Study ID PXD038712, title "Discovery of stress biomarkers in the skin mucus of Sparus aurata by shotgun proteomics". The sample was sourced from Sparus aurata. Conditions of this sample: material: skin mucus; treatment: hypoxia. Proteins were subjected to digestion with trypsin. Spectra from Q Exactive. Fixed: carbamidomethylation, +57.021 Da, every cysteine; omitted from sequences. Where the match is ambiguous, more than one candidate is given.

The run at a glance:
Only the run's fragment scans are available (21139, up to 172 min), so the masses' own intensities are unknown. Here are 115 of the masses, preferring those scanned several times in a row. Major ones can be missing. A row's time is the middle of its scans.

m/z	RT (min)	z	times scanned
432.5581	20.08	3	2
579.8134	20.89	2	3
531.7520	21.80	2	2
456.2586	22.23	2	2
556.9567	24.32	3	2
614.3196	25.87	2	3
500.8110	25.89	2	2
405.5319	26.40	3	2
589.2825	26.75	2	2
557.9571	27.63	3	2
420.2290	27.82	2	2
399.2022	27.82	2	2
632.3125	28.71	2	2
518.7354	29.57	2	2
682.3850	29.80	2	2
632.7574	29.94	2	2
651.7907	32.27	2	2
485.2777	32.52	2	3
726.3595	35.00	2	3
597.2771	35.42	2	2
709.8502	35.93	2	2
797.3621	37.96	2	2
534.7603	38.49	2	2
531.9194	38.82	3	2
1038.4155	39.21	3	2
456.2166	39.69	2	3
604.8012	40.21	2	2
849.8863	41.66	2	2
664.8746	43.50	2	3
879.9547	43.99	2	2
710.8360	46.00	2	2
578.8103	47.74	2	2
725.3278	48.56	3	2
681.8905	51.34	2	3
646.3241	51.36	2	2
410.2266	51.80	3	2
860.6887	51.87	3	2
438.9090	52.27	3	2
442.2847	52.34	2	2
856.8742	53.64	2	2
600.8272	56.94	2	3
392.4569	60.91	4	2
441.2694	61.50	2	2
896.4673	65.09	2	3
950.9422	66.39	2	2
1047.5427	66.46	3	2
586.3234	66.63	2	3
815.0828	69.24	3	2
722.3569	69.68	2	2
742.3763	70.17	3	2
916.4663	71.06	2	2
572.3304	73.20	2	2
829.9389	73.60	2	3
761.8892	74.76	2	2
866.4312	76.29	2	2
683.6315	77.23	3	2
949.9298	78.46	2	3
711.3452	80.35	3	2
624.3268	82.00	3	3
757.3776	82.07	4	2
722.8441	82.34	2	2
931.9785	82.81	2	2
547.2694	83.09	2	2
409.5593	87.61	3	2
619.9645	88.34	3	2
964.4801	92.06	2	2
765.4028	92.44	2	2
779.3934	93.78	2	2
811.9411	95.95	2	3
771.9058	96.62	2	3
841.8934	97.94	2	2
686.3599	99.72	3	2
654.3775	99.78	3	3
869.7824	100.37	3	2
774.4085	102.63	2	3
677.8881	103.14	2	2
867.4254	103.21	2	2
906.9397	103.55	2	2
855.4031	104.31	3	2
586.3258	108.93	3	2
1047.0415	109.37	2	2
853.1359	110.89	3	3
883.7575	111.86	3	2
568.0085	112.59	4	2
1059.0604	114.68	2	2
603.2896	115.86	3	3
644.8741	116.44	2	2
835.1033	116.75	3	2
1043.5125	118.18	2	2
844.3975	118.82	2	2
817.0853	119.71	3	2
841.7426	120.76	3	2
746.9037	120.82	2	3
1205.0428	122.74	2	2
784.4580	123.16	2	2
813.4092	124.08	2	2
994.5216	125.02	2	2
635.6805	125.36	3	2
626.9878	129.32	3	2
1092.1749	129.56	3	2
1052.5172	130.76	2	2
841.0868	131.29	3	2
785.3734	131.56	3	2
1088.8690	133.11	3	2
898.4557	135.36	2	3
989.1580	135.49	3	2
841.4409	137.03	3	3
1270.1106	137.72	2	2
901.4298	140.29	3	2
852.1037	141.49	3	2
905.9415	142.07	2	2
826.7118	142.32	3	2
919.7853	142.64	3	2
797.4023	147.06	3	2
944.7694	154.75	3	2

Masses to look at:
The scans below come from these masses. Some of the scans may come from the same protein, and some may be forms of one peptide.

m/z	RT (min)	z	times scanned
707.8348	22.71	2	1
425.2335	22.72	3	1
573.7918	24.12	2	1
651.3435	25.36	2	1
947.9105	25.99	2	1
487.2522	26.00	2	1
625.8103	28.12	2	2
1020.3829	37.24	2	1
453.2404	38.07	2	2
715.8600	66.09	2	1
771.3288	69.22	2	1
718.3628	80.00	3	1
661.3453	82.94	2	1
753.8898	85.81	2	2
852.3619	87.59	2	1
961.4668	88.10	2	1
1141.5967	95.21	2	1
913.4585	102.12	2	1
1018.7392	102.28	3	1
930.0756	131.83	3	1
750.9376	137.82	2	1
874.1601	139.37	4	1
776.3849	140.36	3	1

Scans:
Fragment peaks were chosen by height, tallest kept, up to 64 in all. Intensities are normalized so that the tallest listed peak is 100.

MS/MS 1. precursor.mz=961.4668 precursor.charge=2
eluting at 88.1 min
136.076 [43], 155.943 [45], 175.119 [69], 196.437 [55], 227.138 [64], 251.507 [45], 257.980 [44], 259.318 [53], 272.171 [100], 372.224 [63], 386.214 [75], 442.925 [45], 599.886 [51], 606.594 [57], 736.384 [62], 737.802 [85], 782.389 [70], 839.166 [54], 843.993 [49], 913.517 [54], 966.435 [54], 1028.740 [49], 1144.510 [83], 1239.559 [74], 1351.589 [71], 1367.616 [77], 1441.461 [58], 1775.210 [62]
Best match: (+42.01)-ALSQIQCLDDNHVNPR
Est. probability: 0.99
Protein: Mucin-5AC-like (LOC115574765, A0A671YMJ9)
Explained peaks: 175.119 (y1), 272.171 (y2), 386.214 (y3), 736.384 (y6), 966.435 (y8), 1239.559 (y10), 1367.616 (y11), 227.138 (b2)

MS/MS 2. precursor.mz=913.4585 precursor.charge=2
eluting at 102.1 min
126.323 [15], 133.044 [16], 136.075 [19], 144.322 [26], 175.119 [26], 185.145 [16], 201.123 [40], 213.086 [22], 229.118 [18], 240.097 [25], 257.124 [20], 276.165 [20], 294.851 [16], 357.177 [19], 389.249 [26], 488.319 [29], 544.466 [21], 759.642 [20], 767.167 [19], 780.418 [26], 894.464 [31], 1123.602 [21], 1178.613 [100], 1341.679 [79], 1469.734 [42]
Best match: DLQQYGNLNYEVITR
Est. probability: 0.99
Protein: Lymphocyte antigen 75 (LY75, A0A671XYD7)
Explained peaks: 175.119 (y1), 276.165 (y2), 389.249 (y3), 488.319 (y4), 780.418 (y6), 894.464 (y7), 1178.613 (y10), 1341.679 (y11), 1469.734 (y12), 229.118 (b2), 357.177 (b3), 201.123 (a2), 257.124 (internal QQ), 136.075 (imm(Y))

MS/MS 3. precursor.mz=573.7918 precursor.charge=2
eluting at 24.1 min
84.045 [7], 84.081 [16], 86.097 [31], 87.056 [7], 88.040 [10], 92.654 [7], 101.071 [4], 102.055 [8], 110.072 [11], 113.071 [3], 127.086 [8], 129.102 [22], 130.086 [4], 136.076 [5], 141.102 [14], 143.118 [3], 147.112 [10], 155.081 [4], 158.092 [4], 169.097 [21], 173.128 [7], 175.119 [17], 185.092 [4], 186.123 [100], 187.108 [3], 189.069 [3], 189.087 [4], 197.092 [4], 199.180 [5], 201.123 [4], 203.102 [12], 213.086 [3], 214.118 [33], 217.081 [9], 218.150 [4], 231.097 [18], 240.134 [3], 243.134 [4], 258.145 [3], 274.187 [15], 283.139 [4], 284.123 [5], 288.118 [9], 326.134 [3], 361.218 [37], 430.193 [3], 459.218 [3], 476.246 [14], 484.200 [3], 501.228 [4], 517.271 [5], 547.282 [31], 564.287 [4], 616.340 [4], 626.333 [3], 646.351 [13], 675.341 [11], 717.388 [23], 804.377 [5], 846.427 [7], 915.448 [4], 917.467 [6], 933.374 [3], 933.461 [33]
Best match: NVSEAVAN(+0.98)SVR
Est. probability: 0.98
Protein: Triosephosphate isomerase (TPI1, A0A671Y7U2)
Explained peaks: 175.119 (y1), 274.187 (y2), 361.218 (y3), 476.246 (y4), 547.282 (y5), 646.351 (y6), 717.388 (y7), 846.427 (y8), 933.461 (y9), 214.118 (b2), 430.193 (b4), 501.228 (b5), 158.092 (y1-NH3), 459.218 (y4-NH3), 915.448 (y9-H2O), 197.092 (b2-NH3), 283.139 (b3-H2O), 284.123 (b3-NH3), 484.200 (b5-NH3), 87.056 (a1), 186.123 (a2), 169.097 (internal VS-H2O), 187.108 (internal VS), 189.087 (internal SE-CO), 217.081 (internal SE), 288.118 (internal SEA), 84.045 (imm(E-H2O)), 102.055 (imm(E))

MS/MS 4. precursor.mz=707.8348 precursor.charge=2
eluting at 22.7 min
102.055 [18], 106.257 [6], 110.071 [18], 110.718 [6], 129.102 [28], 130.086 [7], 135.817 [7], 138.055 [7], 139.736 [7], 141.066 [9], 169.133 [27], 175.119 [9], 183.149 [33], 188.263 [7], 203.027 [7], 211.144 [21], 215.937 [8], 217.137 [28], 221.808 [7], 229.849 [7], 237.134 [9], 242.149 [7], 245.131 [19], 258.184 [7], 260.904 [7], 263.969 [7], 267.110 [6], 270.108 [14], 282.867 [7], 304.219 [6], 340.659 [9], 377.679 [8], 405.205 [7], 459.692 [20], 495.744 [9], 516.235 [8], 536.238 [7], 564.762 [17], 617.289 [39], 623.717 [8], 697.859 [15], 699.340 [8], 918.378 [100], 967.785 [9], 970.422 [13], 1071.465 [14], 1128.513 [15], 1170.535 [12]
Best match: LMVTSEHPESER
Est. probability: 0.99
Protein: Spectrin beta chain (SPTBN2, A0A671YL46)
Explained peaks: 175.119 (y1), 617.289 (y5), 377.679 (y6(2+)), 970.422 (y8), 1071.465 (y9), 536.238 (y9(2+)), 1170.535 (y10), 245.131 (b2), 217.137 (a2), 102.055 (imm(E)), 110.071 (imm(H))

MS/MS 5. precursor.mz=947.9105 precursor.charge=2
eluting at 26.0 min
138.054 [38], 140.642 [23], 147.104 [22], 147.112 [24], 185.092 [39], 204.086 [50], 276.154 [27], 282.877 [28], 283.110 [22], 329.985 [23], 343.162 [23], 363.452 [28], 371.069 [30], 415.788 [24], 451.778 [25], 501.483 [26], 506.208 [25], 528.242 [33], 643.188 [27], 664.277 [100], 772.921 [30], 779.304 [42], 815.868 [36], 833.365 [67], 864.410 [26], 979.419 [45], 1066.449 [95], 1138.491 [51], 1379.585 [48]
Best match: ETPSTNQASSIN(+0.98)GTDDEK
Est. probability: 0.90
Protein: Homer scaffold protein 2 (HOMER2, A0A671Y710)
Explained peaks: 147.112 (y1), 276.154 (y2), 506.208 (y4), 664.277 (y6), 779.304 (y7), 979.419 (y9), 1066.449 (y10), 1379.585 (y13), 528.242 (internal PSTNQ)

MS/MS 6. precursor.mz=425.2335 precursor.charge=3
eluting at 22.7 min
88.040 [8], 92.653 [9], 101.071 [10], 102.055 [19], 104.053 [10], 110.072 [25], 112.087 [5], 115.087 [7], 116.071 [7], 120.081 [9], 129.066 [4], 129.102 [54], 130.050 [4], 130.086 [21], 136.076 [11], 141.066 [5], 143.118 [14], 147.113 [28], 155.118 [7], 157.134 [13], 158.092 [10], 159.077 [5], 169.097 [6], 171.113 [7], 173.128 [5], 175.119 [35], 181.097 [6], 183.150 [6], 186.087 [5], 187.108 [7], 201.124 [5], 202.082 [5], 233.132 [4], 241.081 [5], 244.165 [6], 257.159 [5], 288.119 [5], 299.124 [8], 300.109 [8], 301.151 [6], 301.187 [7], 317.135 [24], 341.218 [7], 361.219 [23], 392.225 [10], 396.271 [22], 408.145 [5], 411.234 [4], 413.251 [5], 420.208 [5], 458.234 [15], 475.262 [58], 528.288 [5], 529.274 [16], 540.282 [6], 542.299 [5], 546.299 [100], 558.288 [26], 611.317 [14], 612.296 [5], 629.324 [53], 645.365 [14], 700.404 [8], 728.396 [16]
Best match: KNVSEAVANSVR
Est. probability: 0.99
Protein: Triosephosphate isomerase (TPI1, A0A671Y7U2)
Explained peaks: 175.119 (y1), 361.219 (y3), 475.262 (y4), 546.299 (y5), 645.365 (y6), 558.288 (b5), 629.324 (b6), 728.396 (b7), 158.092 (y1-NH3), 257.159 (y2-NH3), 458.234 (y4-NH3), 528.288 (y5-H2O), 529.274 (y5-NH3), 411.234 (b4-H2O), 540.282 (b5-H2O), 611.317 (b6-H2O), 612.296 (b6-NH3), 700.404 (a7), 143.118 (internal AV-CO), 169.097 (internal VS-H2O), 171.113 (internal AV), 186.087 (internal AN), 187.108 (internal VS), 202.082 (internal NS), 288.119 (internal SEA), 301.151 (internal NVS), 102.055 (imm(E)), 112.087 (imm(R-NH3))

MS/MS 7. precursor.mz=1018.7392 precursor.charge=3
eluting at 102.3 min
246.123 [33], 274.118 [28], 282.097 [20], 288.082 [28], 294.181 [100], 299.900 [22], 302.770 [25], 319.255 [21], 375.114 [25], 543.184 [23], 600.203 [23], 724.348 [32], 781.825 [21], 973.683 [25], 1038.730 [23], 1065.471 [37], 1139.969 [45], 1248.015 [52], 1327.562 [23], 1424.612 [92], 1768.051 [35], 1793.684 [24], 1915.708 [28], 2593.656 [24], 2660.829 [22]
Best match: DGDSWGSAANDGSGDTHPDFPEDSDIDFK
Est. probability: 0.90
Protein: Peptidyl-prolyl cis-trans isomerase D (PPID, A0A671VRQ6)
Explained peaks: 294.181 (y2), 724.348 (y6), 1065.471 (y9), 1327.562 (y11), 1424.612 (y12), 1139.969 (y21(2+)), 288.082 (b3), 375.114 (b4), 543.184 (b5-H2O), 600.203 (b6-H2O), 246.123 (internal SW-CO), 274.118 (internal SW)

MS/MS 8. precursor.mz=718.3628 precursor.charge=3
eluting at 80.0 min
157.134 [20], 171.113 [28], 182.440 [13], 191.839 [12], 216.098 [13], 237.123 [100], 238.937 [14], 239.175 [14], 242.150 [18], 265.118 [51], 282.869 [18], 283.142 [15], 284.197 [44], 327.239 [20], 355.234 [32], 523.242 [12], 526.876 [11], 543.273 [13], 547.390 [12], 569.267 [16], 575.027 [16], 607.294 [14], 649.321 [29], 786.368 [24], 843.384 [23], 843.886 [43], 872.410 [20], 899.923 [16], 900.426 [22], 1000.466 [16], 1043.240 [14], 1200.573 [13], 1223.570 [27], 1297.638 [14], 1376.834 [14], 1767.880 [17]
Best match: LGLAIN(+0.98)GESPSIQHQFNGNR
Est. probability: 0.40
Lower-ranked matches: none of these, probability 0.60
Protein: Caveolae associated protein 2a (CAVIN2, A0A671W2Q9), if the peptide is right
Explained peaks: 607.294 (y5), 872.410 (y7), 1000.466 (y8), 1297.638 (y11), 649.321 (y11(2+)), 843.384 (y15(2+)), 899.923 (y16(2+)), 171.113 (b2), 284.197 (b3), 355.234 (b4), 327.239 (a4), 242.150 (internal GLA), 843.886 (y15(2+)+i), 900.426 (y16(2+)+i)

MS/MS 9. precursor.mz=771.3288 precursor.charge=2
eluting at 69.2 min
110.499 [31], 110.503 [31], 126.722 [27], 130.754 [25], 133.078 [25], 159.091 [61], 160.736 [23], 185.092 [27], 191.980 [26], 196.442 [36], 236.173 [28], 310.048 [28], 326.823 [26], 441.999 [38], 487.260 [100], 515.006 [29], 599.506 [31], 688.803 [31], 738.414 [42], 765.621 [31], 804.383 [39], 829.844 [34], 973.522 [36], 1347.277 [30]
Best match: MPWCYTTDPNTR
Est. probability: 0.60
Lower-ranked matches: none of these, probability 0.40
Protein: Plasminogen (PLG, A0A671V657), if the peptide is right
Explained peaks: 487.260 (y4), 804.383 (y7), 159.091 (imm(W))

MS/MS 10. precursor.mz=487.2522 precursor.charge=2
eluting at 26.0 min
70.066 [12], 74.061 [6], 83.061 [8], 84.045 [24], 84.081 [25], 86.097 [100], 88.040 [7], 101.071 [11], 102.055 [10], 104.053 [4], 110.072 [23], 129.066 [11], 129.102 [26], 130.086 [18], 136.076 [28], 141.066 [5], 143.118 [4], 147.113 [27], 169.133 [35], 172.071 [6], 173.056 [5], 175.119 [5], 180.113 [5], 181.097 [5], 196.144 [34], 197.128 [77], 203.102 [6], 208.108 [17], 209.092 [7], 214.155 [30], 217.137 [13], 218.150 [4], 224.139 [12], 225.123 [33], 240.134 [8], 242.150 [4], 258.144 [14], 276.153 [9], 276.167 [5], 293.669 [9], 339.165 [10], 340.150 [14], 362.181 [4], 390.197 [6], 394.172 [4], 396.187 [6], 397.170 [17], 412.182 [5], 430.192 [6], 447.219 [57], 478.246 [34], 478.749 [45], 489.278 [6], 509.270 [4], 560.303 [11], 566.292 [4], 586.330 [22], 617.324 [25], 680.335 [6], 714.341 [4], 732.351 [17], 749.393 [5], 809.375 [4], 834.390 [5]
Best match: QLDGLGNEK
Est. probability: 0.99
Protein: Keratin 5 (LOC115584555, A0A671UA90) (or a close relative)
Explained peaks: 147.113 (y1), 276.153 (y2), 390.197 (y3), 447.219 (y4), 560.303 (y5), 617.324 (y6), 732.351 (y7), 242.150 (b2), 129.102 (y1-H2O), 130.086 (y1-NH3), 258.144 (y2-H2O), 430.192 (y4-NH3), 714.341 (y7-H2O), 224.139 (b2-H2O), 225.123 (b2-NH3), 339.165 (b3-H2O), 340.150 (b3-NH3), 396.187 (b4-H2O), 397.170 (b4-NH3), 509.270 (b5-H2O), 566.292 (b6-H2O), 680.335 (b7-H2O), 809.375 (b8-H2O), 101.071 (a1), 214.155 (a2), 478.246 (parent-H2O(2+)), 172.071 (internal GN), 173.056 (internal DG), 84.045 (imm(E-H2O)), 84.081 (imm(K-NH3)), 86.097 (imm(L/I)), 88.040 (imm(D)), 102.055 (imm(E))

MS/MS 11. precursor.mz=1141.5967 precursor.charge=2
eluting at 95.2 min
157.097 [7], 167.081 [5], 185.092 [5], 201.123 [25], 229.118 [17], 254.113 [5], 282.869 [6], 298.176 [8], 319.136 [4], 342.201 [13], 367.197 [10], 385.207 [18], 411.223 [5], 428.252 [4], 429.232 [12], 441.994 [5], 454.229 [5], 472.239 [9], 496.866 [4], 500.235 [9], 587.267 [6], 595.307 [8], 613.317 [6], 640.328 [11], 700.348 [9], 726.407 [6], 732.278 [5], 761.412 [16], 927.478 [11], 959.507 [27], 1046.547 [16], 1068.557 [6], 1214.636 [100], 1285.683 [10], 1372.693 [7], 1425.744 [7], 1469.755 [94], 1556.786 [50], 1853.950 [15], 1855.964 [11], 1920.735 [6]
Best match: DIISPSLSPSAPASPTPTSTLSR
Est. probability: 0.99
Protein: Caveolae associated protein 2a (CAVIN2, A0A671W2Q9)
Explained peaks: 761.412 (y7), 959.507 (y9), 1046.547 (y10), 1214.636 (y12), 1285.683 (y13), 1372.693 (y14), 1469.755 (y15), 1556.786 (y16), 1853.950 (y19), 927.478 (y19(2+)), 229.118 (b2), 342.201 (b3), 429.232 (b4), 613.317 (b6), 726.407 (b7), 1068.557 (b11), 411.223 (b4-H2O), 595.307 (b6-H2O), 201.123 (a2), 157.097 (internal SP-CO), 167.081 (internal SP-H2O), 185.092 (internal SP), 298.176 (internal ISP), 385.207 (internal ISPS), 454.229 (internal PASPT)

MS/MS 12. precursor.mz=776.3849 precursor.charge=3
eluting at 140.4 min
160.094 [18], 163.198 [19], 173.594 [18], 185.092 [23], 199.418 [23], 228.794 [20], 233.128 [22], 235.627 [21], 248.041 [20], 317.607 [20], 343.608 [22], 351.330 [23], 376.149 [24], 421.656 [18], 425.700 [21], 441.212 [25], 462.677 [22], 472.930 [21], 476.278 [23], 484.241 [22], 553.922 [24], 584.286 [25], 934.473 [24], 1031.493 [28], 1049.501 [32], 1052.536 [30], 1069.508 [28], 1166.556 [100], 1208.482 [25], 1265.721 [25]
Best match: SPPYTAFLGNLPYDVSEESIK
Est. probability: 0.90
Protein: Eukaryotic translation initiation factor 4B (EIF4B, A0A671XHA2)
Explained peaks: 476.278 (y4), 1069.508 (y9), 1166.556 (y10), 185.092 (b2), 934.473 (b9), 1031.493 (b10-NH3), 376.149 (internal PYD)

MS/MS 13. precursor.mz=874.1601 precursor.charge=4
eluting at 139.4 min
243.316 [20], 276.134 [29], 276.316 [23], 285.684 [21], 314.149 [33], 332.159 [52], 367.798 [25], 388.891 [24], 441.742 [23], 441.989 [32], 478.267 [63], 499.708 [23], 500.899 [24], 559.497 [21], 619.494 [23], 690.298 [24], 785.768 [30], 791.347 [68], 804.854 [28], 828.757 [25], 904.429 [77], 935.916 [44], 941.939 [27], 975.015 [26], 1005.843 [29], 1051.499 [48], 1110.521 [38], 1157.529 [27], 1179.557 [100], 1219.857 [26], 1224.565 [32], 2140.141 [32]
Best match: FRCPETLFQPSFIGM(+15.99)ESAGIHETAYNSIM(+15.99)K
Est. probability: 0.60
Lower-ranked matches: none of these, probability 0.40
Protein: a variant or close relative of Actin, non-muscle 6.2 (LOC115581364, A0A671UDE5), if the peptide is right
Explained peaks: 935.916 (y17(2+)), 690.298 (b5), 791.347 (b6), 904.429 (b7), 1051.499 (b8), 1179.557 (b9), 276.134 (y2-H2O), 314.149 (internal PSF-H2O), 332.159 (internal PSF)

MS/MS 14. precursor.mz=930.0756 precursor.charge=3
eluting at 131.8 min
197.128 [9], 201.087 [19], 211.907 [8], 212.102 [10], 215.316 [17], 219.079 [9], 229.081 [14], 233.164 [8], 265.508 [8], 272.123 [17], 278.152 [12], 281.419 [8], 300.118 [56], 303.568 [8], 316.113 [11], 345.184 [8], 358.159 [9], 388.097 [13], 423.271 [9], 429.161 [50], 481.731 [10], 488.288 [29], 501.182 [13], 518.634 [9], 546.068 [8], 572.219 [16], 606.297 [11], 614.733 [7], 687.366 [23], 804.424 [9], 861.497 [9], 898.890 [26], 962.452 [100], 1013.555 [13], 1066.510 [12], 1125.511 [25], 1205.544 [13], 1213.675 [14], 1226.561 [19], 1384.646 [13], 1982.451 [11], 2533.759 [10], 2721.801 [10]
Best match: (+42.01)-ADAELDFQTGDAGASATYPMQCSALR
Est. probability: 0.90
Protein: Eukaryotic translation initiation factor 5A (EIF5A, A0A671W771)
Explained peaks: 606.297 (y5), 962.452 (y8), 481.731 (y8(2+)), 1125.511 (y9), 1226.561 (y10), 1384.646 (y12), 229.081 (b2), 300.118 (b3), 429.161 (b4), 201.087 (a2), 272.123 (a3), 316.113 (internal DAE), 358.159 (internal ELD)

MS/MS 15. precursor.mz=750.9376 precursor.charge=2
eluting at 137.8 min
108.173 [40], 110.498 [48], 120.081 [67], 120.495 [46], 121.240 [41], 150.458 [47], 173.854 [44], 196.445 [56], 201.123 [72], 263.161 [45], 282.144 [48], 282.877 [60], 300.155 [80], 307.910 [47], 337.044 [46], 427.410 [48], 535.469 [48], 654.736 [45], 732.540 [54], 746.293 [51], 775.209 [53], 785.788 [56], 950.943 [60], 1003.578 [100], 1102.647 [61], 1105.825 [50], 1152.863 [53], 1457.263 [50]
Best match: EVAVVPDLFLTAVK
Est. probability: 0.60
Lower-ranked matches: none of these, probability 0.40
Protein: Presequence protease, mitochondrial (PITRM1, A0A671YWV9), if the peptide is right
Explained peaks: 1003.578 (y9), 1102.647 (y10), 300.155 (b3), 282.144 (b3-H2O), 201.123 (a2), 120.081 (imm(F))

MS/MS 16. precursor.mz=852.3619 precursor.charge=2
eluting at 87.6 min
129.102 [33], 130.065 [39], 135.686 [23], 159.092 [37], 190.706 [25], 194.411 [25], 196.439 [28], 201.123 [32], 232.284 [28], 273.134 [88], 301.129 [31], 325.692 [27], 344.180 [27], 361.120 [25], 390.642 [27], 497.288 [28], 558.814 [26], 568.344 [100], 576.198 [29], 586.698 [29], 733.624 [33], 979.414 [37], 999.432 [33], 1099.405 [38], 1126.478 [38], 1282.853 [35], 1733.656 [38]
Best match: NWNYFADDETDSVK
Est. probability: 0.60
Lower-ranked matches: none of these, probability 0.40
Protein: DnaJ homolog subfamily C member 2 (DNAJC2, A0A671YCL6), if the peptide is right
Explained peaks: 979.414 (y9), 1126.478 (y10), 301.129 (b2), 129.102 (y1-H2O), 273.134 (a2), 159.092 (imm(W))

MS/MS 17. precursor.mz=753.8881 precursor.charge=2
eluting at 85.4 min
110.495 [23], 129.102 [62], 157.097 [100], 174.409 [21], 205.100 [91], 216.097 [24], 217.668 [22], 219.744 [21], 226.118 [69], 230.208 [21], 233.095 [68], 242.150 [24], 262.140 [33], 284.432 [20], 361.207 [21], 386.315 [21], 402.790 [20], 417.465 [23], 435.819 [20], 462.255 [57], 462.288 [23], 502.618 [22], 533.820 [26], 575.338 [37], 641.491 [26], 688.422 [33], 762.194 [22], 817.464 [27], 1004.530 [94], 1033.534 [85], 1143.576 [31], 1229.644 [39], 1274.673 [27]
Best match: TMLQSEELLTVDK
Est. probability: 0.99
Protein: a variant or close relative of Envoplakin-like (LOC115575925, A0A671U1Y1)
Explained peaks: 262.140 (y2), 361.207 (y3), 462.255 (y4), 575.338 (y5), 688.422 (y6), 817.464 (y7), 1033.534 (y9), 1274.673 (y11), 233.095 (b2), 129.102 (y1-H2O), 1143.576 (y10-H2O), 205.100 (a2), 216.097 (internal QS), 242.150 (internal LQ)

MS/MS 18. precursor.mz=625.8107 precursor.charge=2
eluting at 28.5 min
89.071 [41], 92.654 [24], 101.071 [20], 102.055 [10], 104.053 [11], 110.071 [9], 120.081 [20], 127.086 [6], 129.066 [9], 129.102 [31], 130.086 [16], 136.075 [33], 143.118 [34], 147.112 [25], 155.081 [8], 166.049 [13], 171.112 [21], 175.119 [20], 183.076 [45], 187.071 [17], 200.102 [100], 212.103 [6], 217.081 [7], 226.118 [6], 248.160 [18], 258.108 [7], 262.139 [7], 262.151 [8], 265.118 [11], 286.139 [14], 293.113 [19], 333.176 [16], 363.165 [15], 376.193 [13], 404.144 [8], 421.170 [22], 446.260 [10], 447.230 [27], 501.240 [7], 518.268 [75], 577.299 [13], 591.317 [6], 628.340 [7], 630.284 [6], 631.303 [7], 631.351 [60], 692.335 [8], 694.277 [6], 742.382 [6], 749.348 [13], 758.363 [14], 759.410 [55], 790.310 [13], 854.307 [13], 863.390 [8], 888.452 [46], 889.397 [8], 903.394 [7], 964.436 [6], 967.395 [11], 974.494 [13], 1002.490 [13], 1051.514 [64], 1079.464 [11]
Best match: AQYEQIAANSR
Est. probability: 0.99
Protein: Keratin 5 (LOC115584555, A0A671UA90) (or a close relative)
Explained peaks: 175.119 (y1), 262.151 (y2), 376.193 (y3), 447.230 (y4), 518.268 (y5), 631.351 (y6), 759.410 (y7), 888.452 (y8), 1051.514 (y9), 200.102 (b2), 363.165 (b3), 501.240 (y5-NH3), 742.382 (y7-NH3), 183.076 (b2-NH3), 258.108 (internal EQ), 265.118 (internal YE-CO), 293.113 (internal YE), 421.170 (internal QYE), 101.071 (imm(Q)), 102.055 (imm(E)), 136.075 (imm(Y))

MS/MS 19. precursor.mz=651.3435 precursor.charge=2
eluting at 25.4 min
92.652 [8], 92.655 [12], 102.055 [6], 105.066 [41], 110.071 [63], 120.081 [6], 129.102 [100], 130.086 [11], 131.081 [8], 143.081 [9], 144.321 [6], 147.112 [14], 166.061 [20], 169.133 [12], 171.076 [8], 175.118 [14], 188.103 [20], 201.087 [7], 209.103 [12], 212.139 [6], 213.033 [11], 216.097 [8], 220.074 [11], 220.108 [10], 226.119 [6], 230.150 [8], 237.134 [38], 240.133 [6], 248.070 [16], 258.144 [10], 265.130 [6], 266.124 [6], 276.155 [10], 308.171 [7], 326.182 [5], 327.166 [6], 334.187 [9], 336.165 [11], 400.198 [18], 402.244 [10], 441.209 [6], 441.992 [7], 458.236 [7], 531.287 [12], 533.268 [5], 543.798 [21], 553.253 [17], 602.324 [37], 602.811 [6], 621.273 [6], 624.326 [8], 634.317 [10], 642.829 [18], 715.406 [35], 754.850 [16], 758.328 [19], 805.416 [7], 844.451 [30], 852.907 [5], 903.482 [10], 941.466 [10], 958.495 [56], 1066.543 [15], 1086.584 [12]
Best match: NTKNEIAELNR
Est. probability: 0.99
Protein: Keratin 5 (LOC115584555, A0A671UA90) (or a close relative)
Explained peaks: 175.118 (y1), 402.244 (y3), 531.287 (y4), 602.324 (y5), 715.406 (y6), 844.451 (y7), 958.495 (y8), 1086.584 (y9), 543.798 (y9(2+)), 216.097 (b2), 458.236 (b4), 941.466 (y8-NH3), 326.182 (b3-H2O), 327.166 (b3-NH3), 441.209 (b4-NH3), 188.103 (a2), 642.829 (parent-NH3(2+)), 102.055 (imm(E))

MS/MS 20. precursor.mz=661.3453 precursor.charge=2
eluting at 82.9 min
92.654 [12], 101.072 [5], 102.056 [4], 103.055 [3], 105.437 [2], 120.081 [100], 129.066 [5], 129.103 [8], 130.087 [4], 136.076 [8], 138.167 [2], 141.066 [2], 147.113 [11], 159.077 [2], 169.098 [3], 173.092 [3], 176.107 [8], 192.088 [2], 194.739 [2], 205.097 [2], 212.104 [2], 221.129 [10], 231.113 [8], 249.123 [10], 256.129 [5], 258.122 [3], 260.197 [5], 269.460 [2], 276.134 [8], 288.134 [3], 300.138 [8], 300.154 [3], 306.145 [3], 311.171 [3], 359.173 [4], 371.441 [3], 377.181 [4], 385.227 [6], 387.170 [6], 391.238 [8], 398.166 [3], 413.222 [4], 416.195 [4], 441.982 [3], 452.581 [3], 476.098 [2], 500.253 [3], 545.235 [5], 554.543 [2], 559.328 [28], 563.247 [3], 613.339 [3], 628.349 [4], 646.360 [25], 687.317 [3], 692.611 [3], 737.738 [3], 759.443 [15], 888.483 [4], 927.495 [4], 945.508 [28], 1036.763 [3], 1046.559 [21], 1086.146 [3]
Best match: GAFTGEISPAMIK
Est. probability: 0.99
Protein: Triosephosphate isomerase (TPI1, A0A671Y7U2)
Explained peaks: 147.113 (y1), 260.197 (y2), 391.238 (y3), 559.328 (y5), 646.360 (y6), 759.443 (y7), 888.483 (y8), 945.508 (y9), 1046.559 (y10), 129.066 (b2), 276.134 (b3), 377.181 (b4), 563.247 (b6), 129.103 (y1-H2O), 130.087 (y1-NH3), 628.349 (y6-H2O), 927.495 (y9-H2O), 258.122 (b3-H2O), 359.173 (b4-H2O), 416.195 (b5-H2O), 545.235 (b6-H2O), 101.072 (a2), 141.066 (internal TG-H2O), 159.077 (internal TG), 169.098 (internal PA), 221.129 (internal FT-CO), 231.113 (internal FT-H2O), 249.123 (internal FT), 256.129 (internal SPA), 288.134 (internal FTG-H2O), 300.138 (internal PAM), 300.154 (internal GEI), 306.145 (internal FTG), 387.170 (internal SPAM), 413.222 (internal PAMI), 102.056 (imm(E)), 120.081 (imm(F))

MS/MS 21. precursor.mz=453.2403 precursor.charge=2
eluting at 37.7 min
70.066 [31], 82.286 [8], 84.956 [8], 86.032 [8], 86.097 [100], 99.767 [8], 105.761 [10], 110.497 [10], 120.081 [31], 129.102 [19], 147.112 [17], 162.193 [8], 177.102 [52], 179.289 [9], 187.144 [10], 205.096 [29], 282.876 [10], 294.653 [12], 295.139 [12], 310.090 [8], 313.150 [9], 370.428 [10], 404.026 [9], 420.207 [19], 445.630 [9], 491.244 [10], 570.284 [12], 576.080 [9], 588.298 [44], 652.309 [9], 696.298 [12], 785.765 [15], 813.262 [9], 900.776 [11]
Best match: GFLPAGSEK
Est. probability: 0.99
Protein: Betaine-homocysteine methyltransferase (LOC115592654, A0A671VFF0)
Explained peaks: 147.112 (y1), 420.207 (y4), 491.244 (y5), 588.298 (y6), 294.653 (y6(2+)), 205.096 (b2), 129.102 (y1-H2O), 570.284 (y6-H2O), 177.102 (a2), 313.150 (internal PAGS), 70.066 (imm(P)), 86.097 (imm(L/I)), 120.081 (imm(F))

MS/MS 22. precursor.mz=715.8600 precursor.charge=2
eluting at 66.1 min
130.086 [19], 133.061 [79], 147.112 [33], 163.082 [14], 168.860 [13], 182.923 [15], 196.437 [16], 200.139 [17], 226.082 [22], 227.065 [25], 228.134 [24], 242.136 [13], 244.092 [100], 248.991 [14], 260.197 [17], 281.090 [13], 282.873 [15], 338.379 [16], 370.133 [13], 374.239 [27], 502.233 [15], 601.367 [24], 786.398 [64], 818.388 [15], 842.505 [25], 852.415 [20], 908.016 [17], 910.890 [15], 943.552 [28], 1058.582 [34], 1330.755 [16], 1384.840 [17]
Best match: DQEDTLQNINIK
Est. probability: 0.99
Protein: Envoplakin-like (LOC115575925, A0A671U1Y1)
Explained peaks: 147.112 (y1), 260.197 (y2), 374.239 (y3), 601.367 (y5), 842.505 (y7), 943.552 (y8), 1058.582 (y9), 244.092 (b2), 130.086 (y1-NH3), 226.082 (b2-H2O), 227.065 (b2-NH3), 200.139 (internal NI-CO), 228.134 (internal NI)

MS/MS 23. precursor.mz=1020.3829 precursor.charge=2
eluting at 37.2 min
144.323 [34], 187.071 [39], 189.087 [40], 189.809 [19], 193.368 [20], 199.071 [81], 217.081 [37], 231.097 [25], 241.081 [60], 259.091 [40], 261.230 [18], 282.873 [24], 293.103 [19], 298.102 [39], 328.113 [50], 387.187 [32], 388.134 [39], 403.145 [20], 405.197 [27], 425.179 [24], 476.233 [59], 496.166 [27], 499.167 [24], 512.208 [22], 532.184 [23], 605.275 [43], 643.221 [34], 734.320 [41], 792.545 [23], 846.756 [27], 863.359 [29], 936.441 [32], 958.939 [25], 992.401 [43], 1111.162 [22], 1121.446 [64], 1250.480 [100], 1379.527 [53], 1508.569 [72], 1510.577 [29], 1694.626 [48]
Best match: DTEGEEEEEEEEEAEEK
Est. probability: 0.99
Protein: Calreticulin (LOC115592024, A0A671Y4D4)
Explained peaks: 405.197 (y3), 476.233 (y4), 605.275 (y5), 734.320 (y6), 863.359 (y7), 992.401 (y8), 1121.446 (y9), 1250.480 (y10), 1379.527 (y11), 1508.569 (y12), 1694.626 (y14), 217.081 (b2), 403.145 (b4), 532.184 (b5), 387.187 (y3-H2O), 199.071 (b2-H2O), 328.113 (b3-H2O), 643.221 (b6-H2O), 189.087 (a2), 187.071 (internal EG), 231.097 (internal TE), 241.081 (internal EE-H2O), 259.091 (internal EE), 388.134 (internal EEE)

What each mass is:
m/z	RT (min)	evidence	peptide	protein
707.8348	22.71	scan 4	LMVTSEHPESER	SPTBN2
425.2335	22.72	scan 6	KNVSEAVANSVR	TPI1
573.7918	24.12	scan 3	NVSEAVAN(+0.98)SVR	TPI1
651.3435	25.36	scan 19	NTKNEIAELNR	Keratin 5 (A0A671UA90) (or a close relative)
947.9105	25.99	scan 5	ETPSTNQASSIN(+0.98)GTDDEK	HOMER2
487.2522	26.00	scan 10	QLDGLGNEK	Keratin 5 (A0A671UA90) (or a close relative)
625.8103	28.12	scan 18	AQYEQIAANSR	Keratin 5 (A0A671UA90) (or a close relative)
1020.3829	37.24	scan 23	DTEGEEEEEEEEEAEEK	Calreticulin (A0A671Y4D4)
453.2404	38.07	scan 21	GFLPAGSEK	Betaine-homocysteine methyltransferase (A0A671VFF0)
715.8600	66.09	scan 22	DQEDTLQNINIK	Envoplakin-like (A0A671U1Y1)
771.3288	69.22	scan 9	MPWCYTTDPNTR (uncertain)	PLG, if the peptide is right
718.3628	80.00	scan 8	LGLAIN(+0.98)GESPSIQHQFNGNR (only a guess)	CAVIN2, if the peptide is right
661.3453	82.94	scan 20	GAFTGEISPAMIK	TPI1
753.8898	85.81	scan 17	TMLQSEELLTVDK	a variant or close relative of Envoplakin-like (A0A671U1Y1)
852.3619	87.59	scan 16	NWNYFADDETDSVK (uncertain)	DNAJC2, if the peptide is right
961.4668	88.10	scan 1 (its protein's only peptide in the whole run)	(+42.01)-ALSQIQCLDDNHVNPR	Mucin-5AC-like (A0A671YMJ9) (rests on one peptide)
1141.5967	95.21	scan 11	DIISPSLSPSAPASPTPTSTLSR	CAVIN2
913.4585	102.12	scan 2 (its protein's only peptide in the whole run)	DLQQYGNLNYEVITR	LY75 (rests on one peptide)
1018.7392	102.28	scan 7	DGDSWGSAANDGSGDTHPDFPEDSDIDFK	PPID
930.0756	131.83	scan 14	(+42.01)-ADAELDFQTGDAGASATYPMQCSALR	EIF5A
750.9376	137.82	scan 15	EVAVVPDLFLTAVK (uncertain)	PITRM1, if the peptide is right
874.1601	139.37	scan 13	FRCPETLFQPSFIGM(+15.99)ESAGIHETAYNSIM(+15.99)K (uncertain)	a variant or close relative of Actin, non-muscle 6.2 (A0A671UDE5), if the peptide is right
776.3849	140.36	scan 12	SPPYTAFLGNLPYDVSEESIK	EIF4B

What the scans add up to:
- Scans 3, 6 and 20: 3 peptides of Triosephosphate isomerase (TPI1, A0A671Y7U2). These scans cover residues 62-74 and 184-195 of its 238 residues.
- Scans 10, 18 and 19: 3 peptides of Keratin 5 (LOC115584555, A0A671UA90). These scans cover residues 217-225, 332-342 and 369-379 of its 561 residues.
- Scans 17 and 22: 2 peptides of Envoplakin-like (LOC115575925, A0A671U1Y1) or of its close relatives.